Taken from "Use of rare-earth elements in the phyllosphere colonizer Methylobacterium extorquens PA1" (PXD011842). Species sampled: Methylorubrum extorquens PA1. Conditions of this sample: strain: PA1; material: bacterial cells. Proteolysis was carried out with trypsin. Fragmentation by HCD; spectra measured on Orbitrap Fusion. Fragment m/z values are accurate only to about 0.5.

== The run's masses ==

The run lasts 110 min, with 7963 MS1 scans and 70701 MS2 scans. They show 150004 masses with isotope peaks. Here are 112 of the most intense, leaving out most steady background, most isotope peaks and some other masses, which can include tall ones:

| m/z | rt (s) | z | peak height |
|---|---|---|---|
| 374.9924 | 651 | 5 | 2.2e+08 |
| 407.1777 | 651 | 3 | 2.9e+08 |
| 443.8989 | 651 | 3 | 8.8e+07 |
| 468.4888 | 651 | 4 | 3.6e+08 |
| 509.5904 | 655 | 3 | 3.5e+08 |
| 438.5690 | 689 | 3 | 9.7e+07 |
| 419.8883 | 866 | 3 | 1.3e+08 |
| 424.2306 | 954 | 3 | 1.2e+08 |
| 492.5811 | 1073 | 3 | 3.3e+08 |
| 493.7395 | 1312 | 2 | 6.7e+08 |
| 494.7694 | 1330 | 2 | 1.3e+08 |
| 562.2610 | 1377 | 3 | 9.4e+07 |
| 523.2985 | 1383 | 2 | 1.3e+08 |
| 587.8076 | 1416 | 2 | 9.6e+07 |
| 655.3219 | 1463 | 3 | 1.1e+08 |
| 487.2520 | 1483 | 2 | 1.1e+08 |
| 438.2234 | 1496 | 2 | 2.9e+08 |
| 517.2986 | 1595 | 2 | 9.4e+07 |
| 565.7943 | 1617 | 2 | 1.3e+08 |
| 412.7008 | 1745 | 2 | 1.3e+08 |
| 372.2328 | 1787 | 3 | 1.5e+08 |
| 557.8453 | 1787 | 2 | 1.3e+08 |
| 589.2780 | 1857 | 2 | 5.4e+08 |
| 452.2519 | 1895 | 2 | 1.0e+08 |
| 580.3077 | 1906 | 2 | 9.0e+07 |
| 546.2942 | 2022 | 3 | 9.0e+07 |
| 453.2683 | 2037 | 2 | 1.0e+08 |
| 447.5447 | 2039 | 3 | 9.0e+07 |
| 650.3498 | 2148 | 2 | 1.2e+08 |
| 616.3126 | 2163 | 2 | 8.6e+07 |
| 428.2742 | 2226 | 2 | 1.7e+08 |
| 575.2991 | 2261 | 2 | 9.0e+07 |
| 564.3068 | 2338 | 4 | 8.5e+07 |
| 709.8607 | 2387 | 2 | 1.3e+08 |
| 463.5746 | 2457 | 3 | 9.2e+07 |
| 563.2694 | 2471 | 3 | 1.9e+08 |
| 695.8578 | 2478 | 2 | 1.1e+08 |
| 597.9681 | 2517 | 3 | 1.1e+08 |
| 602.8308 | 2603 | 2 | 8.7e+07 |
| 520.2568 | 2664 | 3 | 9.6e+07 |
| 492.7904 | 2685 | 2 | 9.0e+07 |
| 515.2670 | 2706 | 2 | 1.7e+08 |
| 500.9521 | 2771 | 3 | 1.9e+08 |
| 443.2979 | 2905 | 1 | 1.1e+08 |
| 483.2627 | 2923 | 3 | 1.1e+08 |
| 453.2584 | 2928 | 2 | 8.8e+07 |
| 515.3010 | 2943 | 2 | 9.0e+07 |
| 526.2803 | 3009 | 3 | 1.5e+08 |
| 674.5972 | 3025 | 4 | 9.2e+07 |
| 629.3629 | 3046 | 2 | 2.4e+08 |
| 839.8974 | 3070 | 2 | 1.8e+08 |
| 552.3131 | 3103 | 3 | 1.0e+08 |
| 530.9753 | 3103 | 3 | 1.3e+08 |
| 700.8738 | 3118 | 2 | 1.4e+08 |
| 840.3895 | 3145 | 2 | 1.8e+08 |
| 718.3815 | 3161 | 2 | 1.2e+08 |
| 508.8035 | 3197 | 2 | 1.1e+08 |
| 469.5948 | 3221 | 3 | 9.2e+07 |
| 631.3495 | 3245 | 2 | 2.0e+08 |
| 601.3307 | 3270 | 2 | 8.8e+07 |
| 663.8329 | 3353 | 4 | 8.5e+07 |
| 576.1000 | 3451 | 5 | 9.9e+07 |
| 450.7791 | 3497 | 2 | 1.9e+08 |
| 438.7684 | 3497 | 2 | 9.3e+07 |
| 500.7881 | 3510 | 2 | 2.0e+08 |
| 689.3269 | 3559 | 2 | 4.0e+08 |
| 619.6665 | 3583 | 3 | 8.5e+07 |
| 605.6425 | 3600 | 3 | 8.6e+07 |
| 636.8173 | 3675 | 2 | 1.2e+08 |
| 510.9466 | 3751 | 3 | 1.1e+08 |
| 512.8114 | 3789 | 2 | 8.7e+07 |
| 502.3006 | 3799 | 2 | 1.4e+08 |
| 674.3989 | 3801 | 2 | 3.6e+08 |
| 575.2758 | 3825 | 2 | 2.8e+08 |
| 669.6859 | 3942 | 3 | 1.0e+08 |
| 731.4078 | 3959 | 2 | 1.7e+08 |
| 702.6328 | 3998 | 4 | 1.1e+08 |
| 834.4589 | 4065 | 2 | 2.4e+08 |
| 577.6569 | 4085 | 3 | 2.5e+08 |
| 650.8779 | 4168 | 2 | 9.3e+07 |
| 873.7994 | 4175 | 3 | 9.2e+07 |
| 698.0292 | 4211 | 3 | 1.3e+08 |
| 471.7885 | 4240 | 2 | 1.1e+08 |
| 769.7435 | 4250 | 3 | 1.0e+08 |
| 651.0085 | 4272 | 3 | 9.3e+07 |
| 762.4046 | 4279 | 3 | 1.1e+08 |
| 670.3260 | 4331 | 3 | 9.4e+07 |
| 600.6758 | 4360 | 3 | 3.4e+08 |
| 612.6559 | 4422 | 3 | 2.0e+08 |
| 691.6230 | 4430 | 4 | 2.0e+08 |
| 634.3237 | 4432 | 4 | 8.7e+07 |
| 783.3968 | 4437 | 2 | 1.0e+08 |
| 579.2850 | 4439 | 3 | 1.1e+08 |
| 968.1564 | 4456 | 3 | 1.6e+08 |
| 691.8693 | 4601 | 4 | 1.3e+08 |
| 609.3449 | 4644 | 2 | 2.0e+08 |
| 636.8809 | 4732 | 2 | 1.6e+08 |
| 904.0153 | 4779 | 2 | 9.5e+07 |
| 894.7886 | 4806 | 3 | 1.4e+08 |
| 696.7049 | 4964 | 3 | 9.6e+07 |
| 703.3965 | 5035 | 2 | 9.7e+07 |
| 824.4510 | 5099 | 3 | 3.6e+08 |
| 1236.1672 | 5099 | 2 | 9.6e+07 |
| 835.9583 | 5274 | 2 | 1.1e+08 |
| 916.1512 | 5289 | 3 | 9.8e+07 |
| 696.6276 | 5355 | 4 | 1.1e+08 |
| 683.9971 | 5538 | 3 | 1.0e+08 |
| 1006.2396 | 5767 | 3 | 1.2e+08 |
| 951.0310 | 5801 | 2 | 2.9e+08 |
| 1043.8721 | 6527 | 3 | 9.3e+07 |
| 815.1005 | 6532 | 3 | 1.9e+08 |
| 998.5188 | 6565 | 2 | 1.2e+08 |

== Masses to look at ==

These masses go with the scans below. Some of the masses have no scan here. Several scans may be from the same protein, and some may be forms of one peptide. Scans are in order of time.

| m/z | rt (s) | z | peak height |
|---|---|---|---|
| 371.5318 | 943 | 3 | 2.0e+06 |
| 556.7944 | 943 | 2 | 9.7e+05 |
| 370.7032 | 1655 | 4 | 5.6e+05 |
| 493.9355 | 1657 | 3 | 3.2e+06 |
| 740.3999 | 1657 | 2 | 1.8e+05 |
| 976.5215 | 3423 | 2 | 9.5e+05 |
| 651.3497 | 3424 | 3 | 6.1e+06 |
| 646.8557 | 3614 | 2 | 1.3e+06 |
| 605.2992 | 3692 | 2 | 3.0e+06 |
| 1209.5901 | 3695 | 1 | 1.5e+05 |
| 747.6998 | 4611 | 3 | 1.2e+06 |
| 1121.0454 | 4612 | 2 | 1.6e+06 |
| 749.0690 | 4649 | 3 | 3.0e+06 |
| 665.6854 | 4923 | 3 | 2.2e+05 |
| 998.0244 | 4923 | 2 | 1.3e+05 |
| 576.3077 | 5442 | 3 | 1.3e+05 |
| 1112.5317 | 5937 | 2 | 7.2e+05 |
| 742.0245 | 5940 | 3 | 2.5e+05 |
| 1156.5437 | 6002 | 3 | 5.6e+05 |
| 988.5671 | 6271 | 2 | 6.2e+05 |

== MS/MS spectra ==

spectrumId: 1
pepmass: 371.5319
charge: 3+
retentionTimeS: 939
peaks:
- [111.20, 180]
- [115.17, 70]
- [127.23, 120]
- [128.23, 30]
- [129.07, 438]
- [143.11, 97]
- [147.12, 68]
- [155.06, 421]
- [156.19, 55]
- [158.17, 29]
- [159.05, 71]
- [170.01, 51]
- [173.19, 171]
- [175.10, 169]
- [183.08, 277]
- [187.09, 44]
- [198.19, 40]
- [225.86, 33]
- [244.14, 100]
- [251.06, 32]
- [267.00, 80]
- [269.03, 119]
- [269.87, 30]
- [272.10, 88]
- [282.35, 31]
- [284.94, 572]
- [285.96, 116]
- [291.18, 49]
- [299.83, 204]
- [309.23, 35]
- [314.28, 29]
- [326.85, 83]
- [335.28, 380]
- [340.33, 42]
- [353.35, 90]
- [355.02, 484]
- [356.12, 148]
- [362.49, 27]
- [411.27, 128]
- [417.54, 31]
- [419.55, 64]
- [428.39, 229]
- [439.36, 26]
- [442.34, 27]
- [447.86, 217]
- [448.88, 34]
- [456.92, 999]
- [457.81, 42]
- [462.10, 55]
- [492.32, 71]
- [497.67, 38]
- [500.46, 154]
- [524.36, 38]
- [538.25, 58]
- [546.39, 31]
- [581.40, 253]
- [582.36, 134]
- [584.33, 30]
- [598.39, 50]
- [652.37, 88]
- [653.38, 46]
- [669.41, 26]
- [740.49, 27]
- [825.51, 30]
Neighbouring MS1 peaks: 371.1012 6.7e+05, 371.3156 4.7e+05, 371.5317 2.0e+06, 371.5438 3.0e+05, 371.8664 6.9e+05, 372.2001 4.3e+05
Peptide matches:
  EAGDAAGLRPR | 0.99
Peaks accounted for:
| m/z | ion |
|---|---|
| 173.19 | a2 |
| 175.10 | y1 |
| 183.08 | b2-H2O |
| 272.10 | y2 |
| 299.83 | y5++ |
| 335.28 | y6++ |
| 355.02 | b4-H2O |
| 356.12 | b4-H2O isotope |
| 411.27 | y3-NH3 |
| 428.39 | y3 or y8++ |
| 447.86 | y9-H2O++ |
| 456.92 | y9++ |
| 492.32 | y10++ |
| 524.36 | y4-NH3 |
| 598.39 | y5 |
| 652.37 | y6-NH3 |
| 653.38 | y6-NH3 isotope |
| 669.41 | y6 |
| 740.49 | y7 |

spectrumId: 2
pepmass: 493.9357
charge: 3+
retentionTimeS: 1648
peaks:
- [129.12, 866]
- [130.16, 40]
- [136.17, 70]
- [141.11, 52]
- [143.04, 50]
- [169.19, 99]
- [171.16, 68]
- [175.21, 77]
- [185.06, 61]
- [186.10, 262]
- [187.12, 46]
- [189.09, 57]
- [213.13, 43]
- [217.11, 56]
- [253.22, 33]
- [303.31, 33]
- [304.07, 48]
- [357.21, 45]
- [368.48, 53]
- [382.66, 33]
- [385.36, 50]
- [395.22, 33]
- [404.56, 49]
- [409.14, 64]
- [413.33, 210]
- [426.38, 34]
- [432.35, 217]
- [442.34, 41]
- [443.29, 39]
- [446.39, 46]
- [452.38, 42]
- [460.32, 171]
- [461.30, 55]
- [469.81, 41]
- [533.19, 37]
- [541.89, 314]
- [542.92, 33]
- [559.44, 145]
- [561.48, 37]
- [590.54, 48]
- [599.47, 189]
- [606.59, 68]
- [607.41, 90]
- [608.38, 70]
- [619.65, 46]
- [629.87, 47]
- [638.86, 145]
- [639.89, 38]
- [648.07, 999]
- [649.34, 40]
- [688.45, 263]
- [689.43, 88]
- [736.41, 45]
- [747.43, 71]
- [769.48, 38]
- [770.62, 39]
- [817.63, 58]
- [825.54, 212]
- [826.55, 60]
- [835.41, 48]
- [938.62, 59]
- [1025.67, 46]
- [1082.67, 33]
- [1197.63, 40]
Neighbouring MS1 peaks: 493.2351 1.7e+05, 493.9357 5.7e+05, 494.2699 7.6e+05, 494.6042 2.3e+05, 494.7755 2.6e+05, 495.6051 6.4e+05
Peptide matches:
  GKPDGSLHEVTALR | 0.99
Peaks accounted for:
| m/z | ion |
|---|---|
| 169.19 | b2-NH3 |
| 175.21 | y1 |
| 186.10 | b2 |
| 413.33 | y7++ |
| 432.35 | y12+++ |
| 442.34 | y4-H2O |
| 460.32 | y4 |
| 469.81 | y8++ |
| 541.89 | y10++ |
| 559.44 | y5 |
| 561.48 | b11++ |
| 599.47 | y11++ |
| 638.86 | y12-H2O++ |
| 648.07 | y12++ |
| 688.45 | y6 |
| 689.43 | y6 isotope |
| 825.54 | y7 |
| 826.55 | y7 isotope |
| 938.62 | y8 |
| 1025.67 | y9 |
| 1082.67 | y10 |
| 1197.63 | y11 |

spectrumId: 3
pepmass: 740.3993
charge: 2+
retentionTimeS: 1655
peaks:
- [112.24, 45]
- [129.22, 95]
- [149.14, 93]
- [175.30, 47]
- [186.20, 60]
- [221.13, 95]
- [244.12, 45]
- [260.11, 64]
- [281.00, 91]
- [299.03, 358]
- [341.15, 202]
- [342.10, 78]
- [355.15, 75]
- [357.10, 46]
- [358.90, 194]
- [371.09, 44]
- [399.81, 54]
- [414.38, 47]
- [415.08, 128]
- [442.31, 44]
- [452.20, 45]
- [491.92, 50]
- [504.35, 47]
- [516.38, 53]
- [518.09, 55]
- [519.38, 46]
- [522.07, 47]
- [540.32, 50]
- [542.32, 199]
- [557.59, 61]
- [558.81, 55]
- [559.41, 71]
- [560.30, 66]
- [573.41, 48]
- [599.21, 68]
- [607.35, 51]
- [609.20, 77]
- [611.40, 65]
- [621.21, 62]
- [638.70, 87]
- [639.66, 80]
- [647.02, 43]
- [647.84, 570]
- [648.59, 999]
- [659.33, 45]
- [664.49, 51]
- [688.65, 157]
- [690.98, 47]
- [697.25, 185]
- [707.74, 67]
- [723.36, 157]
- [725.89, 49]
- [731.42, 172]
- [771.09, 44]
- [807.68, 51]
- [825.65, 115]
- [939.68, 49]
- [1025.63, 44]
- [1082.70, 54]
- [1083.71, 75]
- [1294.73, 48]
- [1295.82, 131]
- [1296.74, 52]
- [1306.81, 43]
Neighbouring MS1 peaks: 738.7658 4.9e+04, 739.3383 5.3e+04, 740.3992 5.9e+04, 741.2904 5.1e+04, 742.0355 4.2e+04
The same neutral mass as scan 2, at another charge and at about the same time. Shared peaks include that scan's b2, y1, y5, y6, y7, y9, y10 and y12++.
Peptide matches:
  GKPDGSLHEVTALR | 0.99
Peaks accounted for:
| m/z | ion |
|---|---|
| 175.30 | y1 |
| 186.20 | b2 |
| 341.15 | y3-H2O |
| 442.31 | y4-H2O |
| 542.32 | b6 |
| 559.41 | y5 |
| 647.84 | y12++ |
| 688.65 | y6 |
| 731.42 | precursor-H2O++ |
| 825.65 | y7 |
| 1025.63 | y9 |
| 1082.70 | y10 |
| 1294.73 | y12 |

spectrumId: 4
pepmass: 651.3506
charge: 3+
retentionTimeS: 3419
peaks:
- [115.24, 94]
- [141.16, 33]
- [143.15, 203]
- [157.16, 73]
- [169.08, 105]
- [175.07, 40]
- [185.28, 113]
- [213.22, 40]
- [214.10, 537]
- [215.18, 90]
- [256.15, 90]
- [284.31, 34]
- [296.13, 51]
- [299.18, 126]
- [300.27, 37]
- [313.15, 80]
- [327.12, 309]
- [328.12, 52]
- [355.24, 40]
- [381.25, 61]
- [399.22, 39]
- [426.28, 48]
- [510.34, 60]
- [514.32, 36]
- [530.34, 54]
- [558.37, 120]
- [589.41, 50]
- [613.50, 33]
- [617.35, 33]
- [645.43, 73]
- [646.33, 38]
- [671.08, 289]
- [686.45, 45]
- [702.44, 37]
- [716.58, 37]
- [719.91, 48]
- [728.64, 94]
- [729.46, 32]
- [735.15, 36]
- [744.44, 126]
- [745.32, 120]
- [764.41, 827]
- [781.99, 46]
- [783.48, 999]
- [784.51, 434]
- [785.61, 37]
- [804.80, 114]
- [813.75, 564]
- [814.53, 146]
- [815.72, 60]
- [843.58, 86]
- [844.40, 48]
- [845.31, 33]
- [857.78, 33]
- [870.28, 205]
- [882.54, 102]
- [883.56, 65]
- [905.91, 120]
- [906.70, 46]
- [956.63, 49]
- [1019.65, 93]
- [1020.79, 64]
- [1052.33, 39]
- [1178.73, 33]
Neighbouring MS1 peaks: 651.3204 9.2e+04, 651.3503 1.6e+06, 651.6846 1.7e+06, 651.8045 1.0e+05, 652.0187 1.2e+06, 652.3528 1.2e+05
Peptide matches:
  AAALVADYGTHVPGVQINR | 0.99
Peaks accounted for:
| m/z | ion |
|---|---|
| 115.24 | a2 |
| 143.15 | b2 |
| 157.16 | y1-H2O |
| 175.07 | y1 |
| 214.10 | b3 |
| 299.18 | a4 |
| 327.12 | b4 |
| 426.28 | b5 |
| 510.34 | y9++ |
| 530.34 | y4 |
| 589.41 | y11++ |
| 671.08 | y12++ |
| 686.45 | y6 |
| 728.64 | y13++ |
| 783.48 | y7 |
| 784.51 | y7 isotope |
| 813.75 | y15++ |
| 870.28 | y16++ |
| 882.54 | y8 |
| 883.56 | y8 isotope |
| 905.91 | y17++ |
| 1019.65 | y9 |
| 1020.79 | y9 isotope |

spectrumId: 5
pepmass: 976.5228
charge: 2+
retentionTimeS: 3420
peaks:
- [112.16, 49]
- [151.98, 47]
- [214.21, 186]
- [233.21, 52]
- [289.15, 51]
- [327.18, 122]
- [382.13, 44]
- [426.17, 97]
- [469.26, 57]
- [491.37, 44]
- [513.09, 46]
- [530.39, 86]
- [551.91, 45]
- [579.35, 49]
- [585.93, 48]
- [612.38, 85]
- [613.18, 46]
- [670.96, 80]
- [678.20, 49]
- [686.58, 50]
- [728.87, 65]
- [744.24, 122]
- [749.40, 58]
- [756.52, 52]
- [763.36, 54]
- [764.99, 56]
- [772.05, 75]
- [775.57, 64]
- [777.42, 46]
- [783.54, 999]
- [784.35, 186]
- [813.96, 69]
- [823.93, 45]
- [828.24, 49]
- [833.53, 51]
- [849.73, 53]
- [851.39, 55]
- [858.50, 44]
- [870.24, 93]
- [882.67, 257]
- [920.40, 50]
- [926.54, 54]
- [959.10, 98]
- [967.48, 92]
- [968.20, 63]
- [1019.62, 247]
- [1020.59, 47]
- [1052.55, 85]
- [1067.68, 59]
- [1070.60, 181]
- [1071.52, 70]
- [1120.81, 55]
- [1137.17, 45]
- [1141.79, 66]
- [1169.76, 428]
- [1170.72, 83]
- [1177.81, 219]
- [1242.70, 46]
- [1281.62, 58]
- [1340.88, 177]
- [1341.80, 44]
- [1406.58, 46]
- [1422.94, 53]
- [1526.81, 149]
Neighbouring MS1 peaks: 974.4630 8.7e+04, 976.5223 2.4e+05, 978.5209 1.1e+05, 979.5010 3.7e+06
Same neutral mass as scan 4, at another charge and at about the same time. Shared peaks include scan 4's b5, y4, y6, y7, y8, y9, y12++ and y16++.
Peptide matches:
  AAALVADYGTHVPGVQINR | 0.99
Peaks accounted for:
| m/z | ion |
|---|---|
| 214.21 | b3 |
| 289.15 | y2 |
| 327.18 | b4 |
| 426.17 | b5 |
| 530.39 | y4 |
| 551.91 | y10-H2O++ |
| 612.38 | b7 |
| 670.96 | y12++ |
| 686.58 | y6 |
| 775.57 | b8 |
| 783.54 | y7 |
| 784.35 | y7 isotope |
| 870.24 | y16++ |
| 882.67 | y8 |
| 967.48 | precursor-H2O++ |
| 1019.62 | y9 |
| 1020.59 | y9 isotope |
| 1052.55 | b11-H2O |
| 1070.60 | b11 |
| 1071.52 | b11 isotope |
| 1120.81 | y10 |
| 1169.76 | b12 |
| 1170.72 | b12 isotope |
| 1177.81 | y11 |
| 1340.88 | y12 |
| 1341.80 | y12 isotope |
| 1422.94 | b15 |
| 1526.81 | y14 |

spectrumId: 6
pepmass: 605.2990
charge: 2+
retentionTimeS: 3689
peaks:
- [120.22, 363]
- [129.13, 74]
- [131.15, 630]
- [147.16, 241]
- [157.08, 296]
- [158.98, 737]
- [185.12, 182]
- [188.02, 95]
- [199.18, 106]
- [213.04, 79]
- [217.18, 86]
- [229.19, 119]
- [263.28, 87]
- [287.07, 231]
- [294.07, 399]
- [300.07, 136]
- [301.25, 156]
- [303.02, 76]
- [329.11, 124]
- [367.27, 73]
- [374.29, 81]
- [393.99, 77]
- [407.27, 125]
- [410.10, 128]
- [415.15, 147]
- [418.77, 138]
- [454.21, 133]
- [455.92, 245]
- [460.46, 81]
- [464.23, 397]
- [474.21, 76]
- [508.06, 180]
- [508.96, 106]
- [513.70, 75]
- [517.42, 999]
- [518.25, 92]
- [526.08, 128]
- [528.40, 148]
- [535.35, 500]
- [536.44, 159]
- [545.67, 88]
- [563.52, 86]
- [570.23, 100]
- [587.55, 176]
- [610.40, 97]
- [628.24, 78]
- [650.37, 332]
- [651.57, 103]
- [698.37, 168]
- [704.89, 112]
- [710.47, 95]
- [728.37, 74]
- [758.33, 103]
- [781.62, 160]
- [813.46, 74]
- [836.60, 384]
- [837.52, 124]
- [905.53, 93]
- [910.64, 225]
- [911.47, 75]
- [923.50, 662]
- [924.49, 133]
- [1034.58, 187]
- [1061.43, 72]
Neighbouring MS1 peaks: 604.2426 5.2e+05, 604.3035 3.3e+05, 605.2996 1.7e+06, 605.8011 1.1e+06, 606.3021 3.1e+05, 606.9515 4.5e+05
Peptide matches:
  SAQSWGEGLFK | 0.99
Peaks accounted for:
| m/z | ion |
|---|---|
| 120.22 | imm F |
| 129.13 | y1-H2O |
| 131.15 | a2 |
| 147.16 | y1 |
| 287.07 | b3 |
| 294.07 | y2 |
| 374.29 | b4 |
| 407.27 | y3 |
| 418.77 | y7++ |
| 464.23 | y4 |
| 517.42 | y9-H2O++ |
| 650.37 | y6 |
| 728.37 | b7-H2O |
| 836.60 | y7 |
| 837.52 | y7 isotope |
| 905.53 | y8-H2O |
| 923.50 | y8 |
| 924.49 | y8 isotope |

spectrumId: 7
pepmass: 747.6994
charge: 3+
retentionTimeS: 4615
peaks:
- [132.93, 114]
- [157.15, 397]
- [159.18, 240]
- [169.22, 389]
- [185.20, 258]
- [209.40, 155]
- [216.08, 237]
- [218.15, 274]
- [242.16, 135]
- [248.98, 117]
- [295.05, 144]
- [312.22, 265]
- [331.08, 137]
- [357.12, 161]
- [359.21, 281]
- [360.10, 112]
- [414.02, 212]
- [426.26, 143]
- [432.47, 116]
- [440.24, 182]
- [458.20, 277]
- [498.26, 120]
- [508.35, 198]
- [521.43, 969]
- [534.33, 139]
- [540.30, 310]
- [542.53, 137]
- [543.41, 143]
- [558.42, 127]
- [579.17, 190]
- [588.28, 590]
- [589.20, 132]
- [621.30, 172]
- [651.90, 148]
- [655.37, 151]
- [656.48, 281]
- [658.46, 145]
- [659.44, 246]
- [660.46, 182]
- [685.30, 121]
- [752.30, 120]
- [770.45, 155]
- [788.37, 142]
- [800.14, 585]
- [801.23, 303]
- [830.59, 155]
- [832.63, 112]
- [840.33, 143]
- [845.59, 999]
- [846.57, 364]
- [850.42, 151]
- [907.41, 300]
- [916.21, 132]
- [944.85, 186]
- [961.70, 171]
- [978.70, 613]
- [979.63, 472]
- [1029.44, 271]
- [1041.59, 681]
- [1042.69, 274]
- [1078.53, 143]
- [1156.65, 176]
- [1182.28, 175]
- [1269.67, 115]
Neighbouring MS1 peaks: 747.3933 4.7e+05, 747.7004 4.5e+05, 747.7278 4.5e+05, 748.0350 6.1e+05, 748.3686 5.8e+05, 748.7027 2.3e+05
Peptide matches:
  QVDDVVLGC(cam)VDPVGEAGGDIAR | 0.90
Peaks accounted for:
| m/z | ion |
|---|---|
| 157.15 | y1-H2O |
| 359.21 | y3 |
| 440.24 | b4-H2O |
| 458.20 | b4 |
| 521.43 | y11++ |
| 540.30 | b5-NH3 |
| 579.17 | y12++ |
| 588.28 | y6 |
| 589.20 | y6 isotope |
| 656.48 | b6 |
| 659.44 | y7 |
| 770.45 | y8-H2O |
| 788.37 | y8 |
| 845.59 | y9 |
| 846.57 | y9 isotope |
| 1041.59 | y11 |
| 1042.69 | y11 isotope |
| 1156.65 | y12 |

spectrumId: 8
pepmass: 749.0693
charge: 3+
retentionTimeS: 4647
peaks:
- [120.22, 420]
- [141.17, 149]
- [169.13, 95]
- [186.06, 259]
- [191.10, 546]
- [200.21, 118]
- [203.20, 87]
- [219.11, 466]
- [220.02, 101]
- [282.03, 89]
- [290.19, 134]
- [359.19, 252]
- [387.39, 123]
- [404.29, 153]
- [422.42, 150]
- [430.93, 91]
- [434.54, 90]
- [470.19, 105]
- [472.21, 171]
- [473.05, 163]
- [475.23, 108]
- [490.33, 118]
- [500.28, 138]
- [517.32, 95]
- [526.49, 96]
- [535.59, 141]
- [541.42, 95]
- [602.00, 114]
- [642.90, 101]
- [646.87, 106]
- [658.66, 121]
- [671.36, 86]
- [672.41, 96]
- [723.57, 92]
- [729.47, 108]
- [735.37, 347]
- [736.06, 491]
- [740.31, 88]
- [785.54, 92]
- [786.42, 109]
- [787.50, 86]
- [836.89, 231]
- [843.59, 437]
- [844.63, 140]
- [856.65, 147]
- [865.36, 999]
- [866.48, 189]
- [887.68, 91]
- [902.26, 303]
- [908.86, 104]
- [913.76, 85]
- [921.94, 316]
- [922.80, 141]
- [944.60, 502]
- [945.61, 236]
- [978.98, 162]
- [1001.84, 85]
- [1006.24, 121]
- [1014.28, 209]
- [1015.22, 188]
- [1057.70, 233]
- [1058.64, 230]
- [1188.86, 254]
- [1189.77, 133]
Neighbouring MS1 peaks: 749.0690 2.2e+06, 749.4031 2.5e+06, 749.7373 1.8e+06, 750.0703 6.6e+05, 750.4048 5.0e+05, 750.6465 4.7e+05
Peptide matches:
  AFANIGSDPALMLTGPVDVTKK | 0.99
Peaks accounted for:
| m/z | ion |
|---|---|
| 120.22 | imm F |
| 191.10 | a2 |
| 219.11 | b2 |
| 290.19 | b3 |
| 404.29 | b4 |
| 422.42 | y8++ |
| 475.23 | y4 |
| 500.28 | b5-NH3 |
| 517.32 | b5 |
| 672.41 | y6-NH3 |
| 735.37 | y14++ |
| 786.42 | y7 |
| 836.89 | y16++ |
| 843.59 | y8 |
| 844.63 | y8 isotope |
| 865.36 | y17++ |
| 921.94 | y18++ |
| 944.60 | y9 or b10 |
| 978.98 | y19++ |
| 1014.28 | y20++ |
| 1057.70 | y10 or b11 |

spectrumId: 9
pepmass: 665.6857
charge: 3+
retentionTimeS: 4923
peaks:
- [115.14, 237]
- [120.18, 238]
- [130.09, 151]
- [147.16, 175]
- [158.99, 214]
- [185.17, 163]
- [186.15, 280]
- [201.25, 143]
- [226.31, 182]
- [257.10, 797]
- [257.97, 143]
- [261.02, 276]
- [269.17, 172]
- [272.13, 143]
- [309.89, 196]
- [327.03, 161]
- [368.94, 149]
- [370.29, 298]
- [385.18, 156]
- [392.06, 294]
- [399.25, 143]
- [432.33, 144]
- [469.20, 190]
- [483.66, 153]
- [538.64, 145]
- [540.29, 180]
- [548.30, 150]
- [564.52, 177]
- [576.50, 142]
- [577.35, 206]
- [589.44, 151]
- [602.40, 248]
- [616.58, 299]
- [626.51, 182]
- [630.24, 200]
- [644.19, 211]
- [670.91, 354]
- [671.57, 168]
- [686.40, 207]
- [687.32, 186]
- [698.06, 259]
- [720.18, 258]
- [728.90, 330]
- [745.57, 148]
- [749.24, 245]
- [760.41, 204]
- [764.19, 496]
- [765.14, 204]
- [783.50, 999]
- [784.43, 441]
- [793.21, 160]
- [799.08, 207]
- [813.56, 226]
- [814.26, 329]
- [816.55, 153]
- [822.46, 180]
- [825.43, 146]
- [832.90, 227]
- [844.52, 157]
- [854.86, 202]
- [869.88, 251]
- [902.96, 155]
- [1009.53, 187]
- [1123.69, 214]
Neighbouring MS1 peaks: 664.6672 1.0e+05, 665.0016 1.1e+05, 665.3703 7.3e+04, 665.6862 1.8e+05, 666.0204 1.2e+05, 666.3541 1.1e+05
Compared with scan 5, the neutral mass is about 43.00 Da heavier. Recurring here: scan 5's y6, y7 and y12++. Moved by the same mass: scan 5's b3 to 257.10, b4 to 370.29.
Peptide matches:
  (carb)-AAALVADYGTHVPGVQINR | 0.90
Peaks accounted for:
| m/z | ion |
|---|---|
| 115.14 | b1 |
| 186.15 | b2 |
| 257.10 | b3 |
| 370.29 | b4 |
| 540.29 | b6 |
| 548.30 | b11-H2O++ |
| 589.44 | y11++ |
| 670.91 | y12++ |
| 686.40 | y6 |
| 764.19 | y14++ |
| 783.50 | y7 |
| 784.43 | y7 isotope |
| 813.56 | y15++ |

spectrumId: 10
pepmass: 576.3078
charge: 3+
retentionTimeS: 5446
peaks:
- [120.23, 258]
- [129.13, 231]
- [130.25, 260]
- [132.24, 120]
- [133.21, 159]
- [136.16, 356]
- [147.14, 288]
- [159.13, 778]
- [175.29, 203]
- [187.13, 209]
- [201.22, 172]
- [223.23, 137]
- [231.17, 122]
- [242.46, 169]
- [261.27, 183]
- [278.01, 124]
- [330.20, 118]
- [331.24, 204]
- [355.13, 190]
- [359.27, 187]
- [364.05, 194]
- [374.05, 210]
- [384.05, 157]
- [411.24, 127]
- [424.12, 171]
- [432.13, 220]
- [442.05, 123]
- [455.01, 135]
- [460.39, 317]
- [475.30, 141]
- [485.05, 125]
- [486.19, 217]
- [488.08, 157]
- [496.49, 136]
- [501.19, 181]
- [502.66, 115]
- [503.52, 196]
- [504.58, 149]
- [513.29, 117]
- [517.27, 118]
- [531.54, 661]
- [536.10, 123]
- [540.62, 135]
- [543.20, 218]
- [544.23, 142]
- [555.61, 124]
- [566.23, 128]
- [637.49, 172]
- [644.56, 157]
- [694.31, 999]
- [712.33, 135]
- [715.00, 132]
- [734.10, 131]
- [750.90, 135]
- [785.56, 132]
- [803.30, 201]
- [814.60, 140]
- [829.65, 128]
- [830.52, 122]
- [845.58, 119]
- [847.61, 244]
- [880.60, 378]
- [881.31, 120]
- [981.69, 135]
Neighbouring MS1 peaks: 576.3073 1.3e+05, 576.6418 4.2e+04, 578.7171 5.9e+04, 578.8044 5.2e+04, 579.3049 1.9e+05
Peptide matches:
  KFLDELTWYAEALK | 0.99
Peaks accounted for:
| m/z | ion |
|---|---|
| 120.23 | imm F |
| 136.16 | imm Y |
| 147.14 | y1 |
| 159.13 | imm W |
| 331.24 | y3 |
| 374.05 | b6++ |
| 460.39 | y4 |
| 531.54 | y5 |
| 694.31 | y6 |
| 847.61 | b7 |
| 880.60 | y7 |
| 981.69 | y8 |

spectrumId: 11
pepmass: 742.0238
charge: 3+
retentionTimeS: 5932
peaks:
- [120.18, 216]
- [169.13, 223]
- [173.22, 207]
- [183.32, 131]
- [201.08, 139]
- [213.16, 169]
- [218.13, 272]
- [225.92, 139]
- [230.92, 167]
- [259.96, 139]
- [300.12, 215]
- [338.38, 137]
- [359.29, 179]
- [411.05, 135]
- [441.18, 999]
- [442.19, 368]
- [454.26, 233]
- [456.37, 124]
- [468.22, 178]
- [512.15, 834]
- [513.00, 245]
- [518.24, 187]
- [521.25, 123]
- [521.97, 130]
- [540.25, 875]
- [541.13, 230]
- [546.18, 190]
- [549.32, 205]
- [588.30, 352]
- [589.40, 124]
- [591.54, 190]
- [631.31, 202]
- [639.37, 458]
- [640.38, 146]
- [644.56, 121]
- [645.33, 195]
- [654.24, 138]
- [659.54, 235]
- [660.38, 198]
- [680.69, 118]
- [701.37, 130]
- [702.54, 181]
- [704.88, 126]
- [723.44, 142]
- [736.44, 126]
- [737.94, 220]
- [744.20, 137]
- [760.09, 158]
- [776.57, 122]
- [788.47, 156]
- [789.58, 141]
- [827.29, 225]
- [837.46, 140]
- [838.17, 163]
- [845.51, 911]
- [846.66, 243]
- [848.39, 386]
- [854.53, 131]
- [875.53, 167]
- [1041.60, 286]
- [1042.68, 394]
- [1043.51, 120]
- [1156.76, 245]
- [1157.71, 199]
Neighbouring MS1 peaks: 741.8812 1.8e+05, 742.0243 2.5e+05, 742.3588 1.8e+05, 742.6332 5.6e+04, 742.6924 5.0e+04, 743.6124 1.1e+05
Against scan 7, the neutral mass is about 17.03 Da lighter. Shared peaks include that scan's y3, y6, y7, y8, y9, y11, y11++ and y12. Moved by the same mass: that scan's b4 to 441.18, b6 to 639.37.
Peptide matches:
  (pyro)-QVDDVVLGC(cam)VDPVGEAGGDIAR | 0.99
Peaks accounted for:
| m/z | ion |
|---|---|
| 359.29 | y3 |
| 441.18 | b4 |
| 442.19 | b4 isotope |
| 521.25 | y11++ |
| 540.25 | b5 |
| 541.13 | b5 isotope |
| 588.30 | y6 |
| 589.40 | y6 isotope |
| 639.37 | b6 |
| 640.38 | b6 isotope |
| 659.54 | y7 |
| 788.47 | y8 |
| 845.51 | y9 |
| 846.66 | y9 isotope |
| 1041.60 | y11 |
| 1156.76 | y12 |
| 1157.71 | y12 isotope |

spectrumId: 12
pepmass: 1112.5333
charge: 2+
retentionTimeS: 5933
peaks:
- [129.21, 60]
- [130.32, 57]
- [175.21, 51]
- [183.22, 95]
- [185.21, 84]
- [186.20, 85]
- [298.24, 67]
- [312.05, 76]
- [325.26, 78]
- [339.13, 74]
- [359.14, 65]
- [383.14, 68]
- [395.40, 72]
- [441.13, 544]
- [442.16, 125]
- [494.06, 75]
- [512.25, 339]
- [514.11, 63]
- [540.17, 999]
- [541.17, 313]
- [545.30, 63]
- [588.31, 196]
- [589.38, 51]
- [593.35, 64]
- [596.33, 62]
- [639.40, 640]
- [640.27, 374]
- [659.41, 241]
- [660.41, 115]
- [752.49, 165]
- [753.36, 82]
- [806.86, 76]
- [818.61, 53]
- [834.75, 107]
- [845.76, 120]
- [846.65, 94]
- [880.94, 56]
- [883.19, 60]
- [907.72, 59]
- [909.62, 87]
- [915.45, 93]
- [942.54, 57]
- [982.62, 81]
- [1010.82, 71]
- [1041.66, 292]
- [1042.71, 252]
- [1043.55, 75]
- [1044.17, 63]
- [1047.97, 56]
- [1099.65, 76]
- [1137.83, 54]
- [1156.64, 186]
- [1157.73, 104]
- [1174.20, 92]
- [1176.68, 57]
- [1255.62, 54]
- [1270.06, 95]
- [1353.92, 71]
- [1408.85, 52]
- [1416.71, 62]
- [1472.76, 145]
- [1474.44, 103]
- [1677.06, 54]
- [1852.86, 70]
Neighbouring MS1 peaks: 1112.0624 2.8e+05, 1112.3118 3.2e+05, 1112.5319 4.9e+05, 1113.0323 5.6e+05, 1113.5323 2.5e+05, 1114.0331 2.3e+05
The same neutral mass as scan 11, at another charge and at about the same time. Recurring here: scan 11's b4, b5, b6, y6, y7, y11 and y12.
Peptide matches:
  (pyro)-QVDDVVLGC(cam)VDPVGEAGGDIAR | 0.99
Peaks accounted for:
| m/z | ion |
|---|---|
| 175.21 | y1 |
| 183.22 | a2 |
| 298.24 | a3 |
| 441.13 | b4 |
| 442.16 | b4 isotope |
| 512.25 | a5 or y11-H2O++ |
| 540.17 | b5 |
| 541.17 | b5 isotope |
| 588.31 | y6 |
| 589.38 | y6 isotope |
| 639.40 | b6 |
| 659.41 | y7 |
| 660.41 | y7 isotope |
| 752.49 | b7 |
| 753.36 | b7 isotope |
| 1041.66 | y11 |
| 1156.64 | y12 |
| 1157.73 | y12 isotope |
| 1255.62 | y13 |
| 1408.85 | a14 |
| 1472.76 | y15 |

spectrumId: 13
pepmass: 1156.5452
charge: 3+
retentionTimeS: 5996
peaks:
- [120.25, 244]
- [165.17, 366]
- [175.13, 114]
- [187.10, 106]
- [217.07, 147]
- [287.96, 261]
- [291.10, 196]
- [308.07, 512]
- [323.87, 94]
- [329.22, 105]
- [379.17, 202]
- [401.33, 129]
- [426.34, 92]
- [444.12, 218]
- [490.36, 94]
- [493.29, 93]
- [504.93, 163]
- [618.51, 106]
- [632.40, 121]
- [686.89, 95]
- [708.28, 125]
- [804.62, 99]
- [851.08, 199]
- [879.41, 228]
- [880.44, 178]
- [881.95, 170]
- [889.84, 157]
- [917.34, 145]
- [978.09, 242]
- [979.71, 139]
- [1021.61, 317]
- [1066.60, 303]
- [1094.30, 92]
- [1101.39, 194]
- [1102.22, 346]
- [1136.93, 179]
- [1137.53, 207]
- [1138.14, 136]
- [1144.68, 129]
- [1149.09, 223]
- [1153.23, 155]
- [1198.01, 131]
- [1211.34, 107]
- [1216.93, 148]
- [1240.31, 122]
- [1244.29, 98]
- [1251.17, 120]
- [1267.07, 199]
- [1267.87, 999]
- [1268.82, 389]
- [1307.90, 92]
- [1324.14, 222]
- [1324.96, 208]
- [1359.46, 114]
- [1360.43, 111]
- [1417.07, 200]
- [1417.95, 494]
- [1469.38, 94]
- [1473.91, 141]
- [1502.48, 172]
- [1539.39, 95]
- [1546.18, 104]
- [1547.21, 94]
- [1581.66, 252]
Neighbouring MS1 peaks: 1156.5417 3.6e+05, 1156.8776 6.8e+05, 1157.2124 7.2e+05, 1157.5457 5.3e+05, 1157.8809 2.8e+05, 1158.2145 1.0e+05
Peptide matches:
  FC(cam)ASGLDAINFAAAQVMAGQHDLTVGGGVESMSR | 0.90
Peaks accounted for:
| m/z | ion |
|---|---|
| 175.13 | y1 |
| 308.07 | b2 |
| 379.17 | b3 |
| 708.28 | y6 |
| 851.08 | y17++ |
| 879.41 | y9 |
| 917.34 | b9-H2O |
| 1101.39 | y22++ |
| 1136.93 | y23++ |
| 1267.07 | y25++ |
| 1359.46 | y27++ |
| 1417.07 | y28++ |

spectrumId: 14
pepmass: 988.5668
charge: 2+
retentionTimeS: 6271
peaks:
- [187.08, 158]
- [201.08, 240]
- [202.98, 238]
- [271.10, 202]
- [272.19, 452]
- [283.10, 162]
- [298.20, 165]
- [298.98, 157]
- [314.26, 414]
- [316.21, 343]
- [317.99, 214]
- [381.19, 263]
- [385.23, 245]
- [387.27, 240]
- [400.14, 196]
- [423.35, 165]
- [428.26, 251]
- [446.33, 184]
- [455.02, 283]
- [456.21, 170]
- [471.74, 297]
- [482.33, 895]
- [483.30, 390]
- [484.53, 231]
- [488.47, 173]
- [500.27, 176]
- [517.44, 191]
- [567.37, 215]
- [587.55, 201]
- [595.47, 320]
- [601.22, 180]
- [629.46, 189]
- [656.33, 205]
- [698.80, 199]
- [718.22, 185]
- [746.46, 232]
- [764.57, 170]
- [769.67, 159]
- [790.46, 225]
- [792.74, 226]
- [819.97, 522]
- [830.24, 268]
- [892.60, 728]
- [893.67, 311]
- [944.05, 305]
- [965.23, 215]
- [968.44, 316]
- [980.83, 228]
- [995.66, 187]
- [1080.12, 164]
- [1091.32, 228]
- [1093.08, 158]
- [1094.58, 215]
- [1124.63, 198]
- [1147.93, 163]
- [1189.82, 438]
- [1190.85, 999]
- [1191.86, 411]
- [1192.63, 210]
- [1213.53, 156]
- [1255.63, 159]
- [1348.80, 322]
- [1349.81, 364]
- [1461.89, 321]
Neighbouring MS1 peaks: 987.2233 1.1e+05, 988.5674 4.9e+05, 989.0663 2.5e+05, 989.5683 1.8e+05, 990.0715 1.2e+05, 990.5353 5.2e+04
Peptide matches:
  AMLAELGTPSIPSLLPIPR | 0.98
Peaks accounted for:
| m/z | ion |
|---|---|
| 202.98 | b2 |
| 272.19 | y2 |
| 298.20 | b3-H2O |
| 316.21 | b3 |
| 385.23 | y3 |
| 387.27 | b4 |
| 482.33 | y4 |
| 483.30 | y4 isotope |
| 595.47 | y5 |
| 629.46 | b6 |
| 892.60 | y8 |
| 893.67 | y8 isotope |
| 1189.82 | y11 |

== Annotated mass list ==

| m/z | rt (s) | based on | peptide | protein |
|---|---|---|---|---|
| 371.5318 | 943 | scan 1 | EAGDAAGLRPR | Acetyl-CoA C-acetyltransferase (A0AAX3WCM6) |
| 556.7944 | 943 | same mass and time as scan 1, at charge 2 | EAGDAAGLRPR | Acetyl-CoA C-acetyltransferase (A0AAX3WCM6) |
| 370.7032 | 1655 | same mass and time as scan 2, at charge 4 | GKPDGSLHEVTALR | Acetyl-CoA C-acetyltransferase (A0AAX3WCM6) |
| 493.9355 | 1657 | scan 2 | GKPDGSLHEVTALR | Acetyl-CoA C-acetyltransferase (A0AAX3WCM6) |
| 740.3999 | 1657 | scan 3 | GKPDGSLHEVTALR | Acetyl-CoA C-acetyltransferase (A0AAX3WCM6) |
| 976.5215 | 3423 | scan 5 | AAALVADYGTHVPGVQINR | Acetyl-CoA C-acetyltransferase (A0AAX3WCM6) |
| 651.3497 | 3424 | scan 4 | AAALVADYGTHVPGVQINR | Acetyl-CoA C-acetyltransferase (A0AAX3WCM6) |
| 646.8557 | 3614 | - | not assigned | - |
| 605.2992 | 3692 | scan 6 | SAQSWGEGLFK | Acetyl-CoA C-acetyltransferase (A0AAX3WCM6) |
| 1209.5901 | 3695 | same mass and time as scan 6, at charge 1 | SAQSWGEGLFK | Acetyl-CoA C-acetyltransferase (A0AAX3WCM6) |
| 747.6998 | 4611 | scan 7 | QVDDVVLGC(cam)VDPVGEAGGDIAR | Acetyl-CoA C-acetyltransferase (A0AAX3WCM6) |
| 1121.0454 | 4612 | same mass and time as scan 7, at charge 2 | QVDDVVLGC(cam)VDPVGEAGGDIAR | Acetyl-CoA C-acetyltransferase (A0AAX3WCM6) |
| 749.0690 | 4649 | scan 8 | AFANIGSDPALMLTGPVDVTKK | Acetyl-CoA C-acetyltransferase (A0AAX3WCM6) |
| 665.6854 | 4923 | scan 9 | (carb)-AAALVADYGTHVPGVQINR | Acetyl-CoA C-acetyltransferase (A0AAX3WCM6) |
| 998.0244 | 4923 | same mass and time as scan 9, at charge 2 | (carb)-AAALVADYGTHVPGVQINR | Acetyl-CoA C-acetyltransferase (A0AAX3WCM6) |
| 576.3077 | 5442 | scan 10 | KFLDELTWYAEALK | NAD(P)H-dependent oxidoreductase (A0AAX3WPH6) |
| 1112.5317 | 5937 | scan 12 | (pyro)-QVDDVVLGC(cam)VDPVGEAGGDIAR | Acetyl-CoA C-acetyltransferase (A0AAX3WCM6) |
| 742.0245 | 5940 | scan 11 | (pyro)-QVDDVVLGC(cam)VDPVGEAGGDIAR | Acetyl-CoA C-acetyltransferase (A0AAX3WCM6) |
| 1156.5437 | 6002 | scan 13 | FC(cam)ASGLDAINFAAAQVMAGQHDLTVGGGVESMSR | Acetyl-CoA C-acetyltransferase (A0AAX3WCM6) |
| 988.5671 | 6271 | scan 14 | AMLAELGTPSIPSLLPIPR | NAD(P)H-dependent oxidoreductase (A0AAX3WPH6) |

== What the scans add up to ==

- Scans 1, 2, 3, 4, 5, 6, 7, 8, 9, 11, 12 and 13: 7 peptides of Acetyl-CoA C-acetyltransferase (KEC54_17890, A0AAX3WCM6, Methylorubrum extorquens). These scans cover residues 17-30, 49-123, 177-187, 272-282 and 287-308 of its 402 residues.
- Scans 10 and 14: 2 peptides of NAD(P)H-dependent oxidoreductase (KEC54_13350, A0AAX3WPH6, Methylorubrum extorquens). These scans cover residues 130-148 and 170-183 of its 192 residues.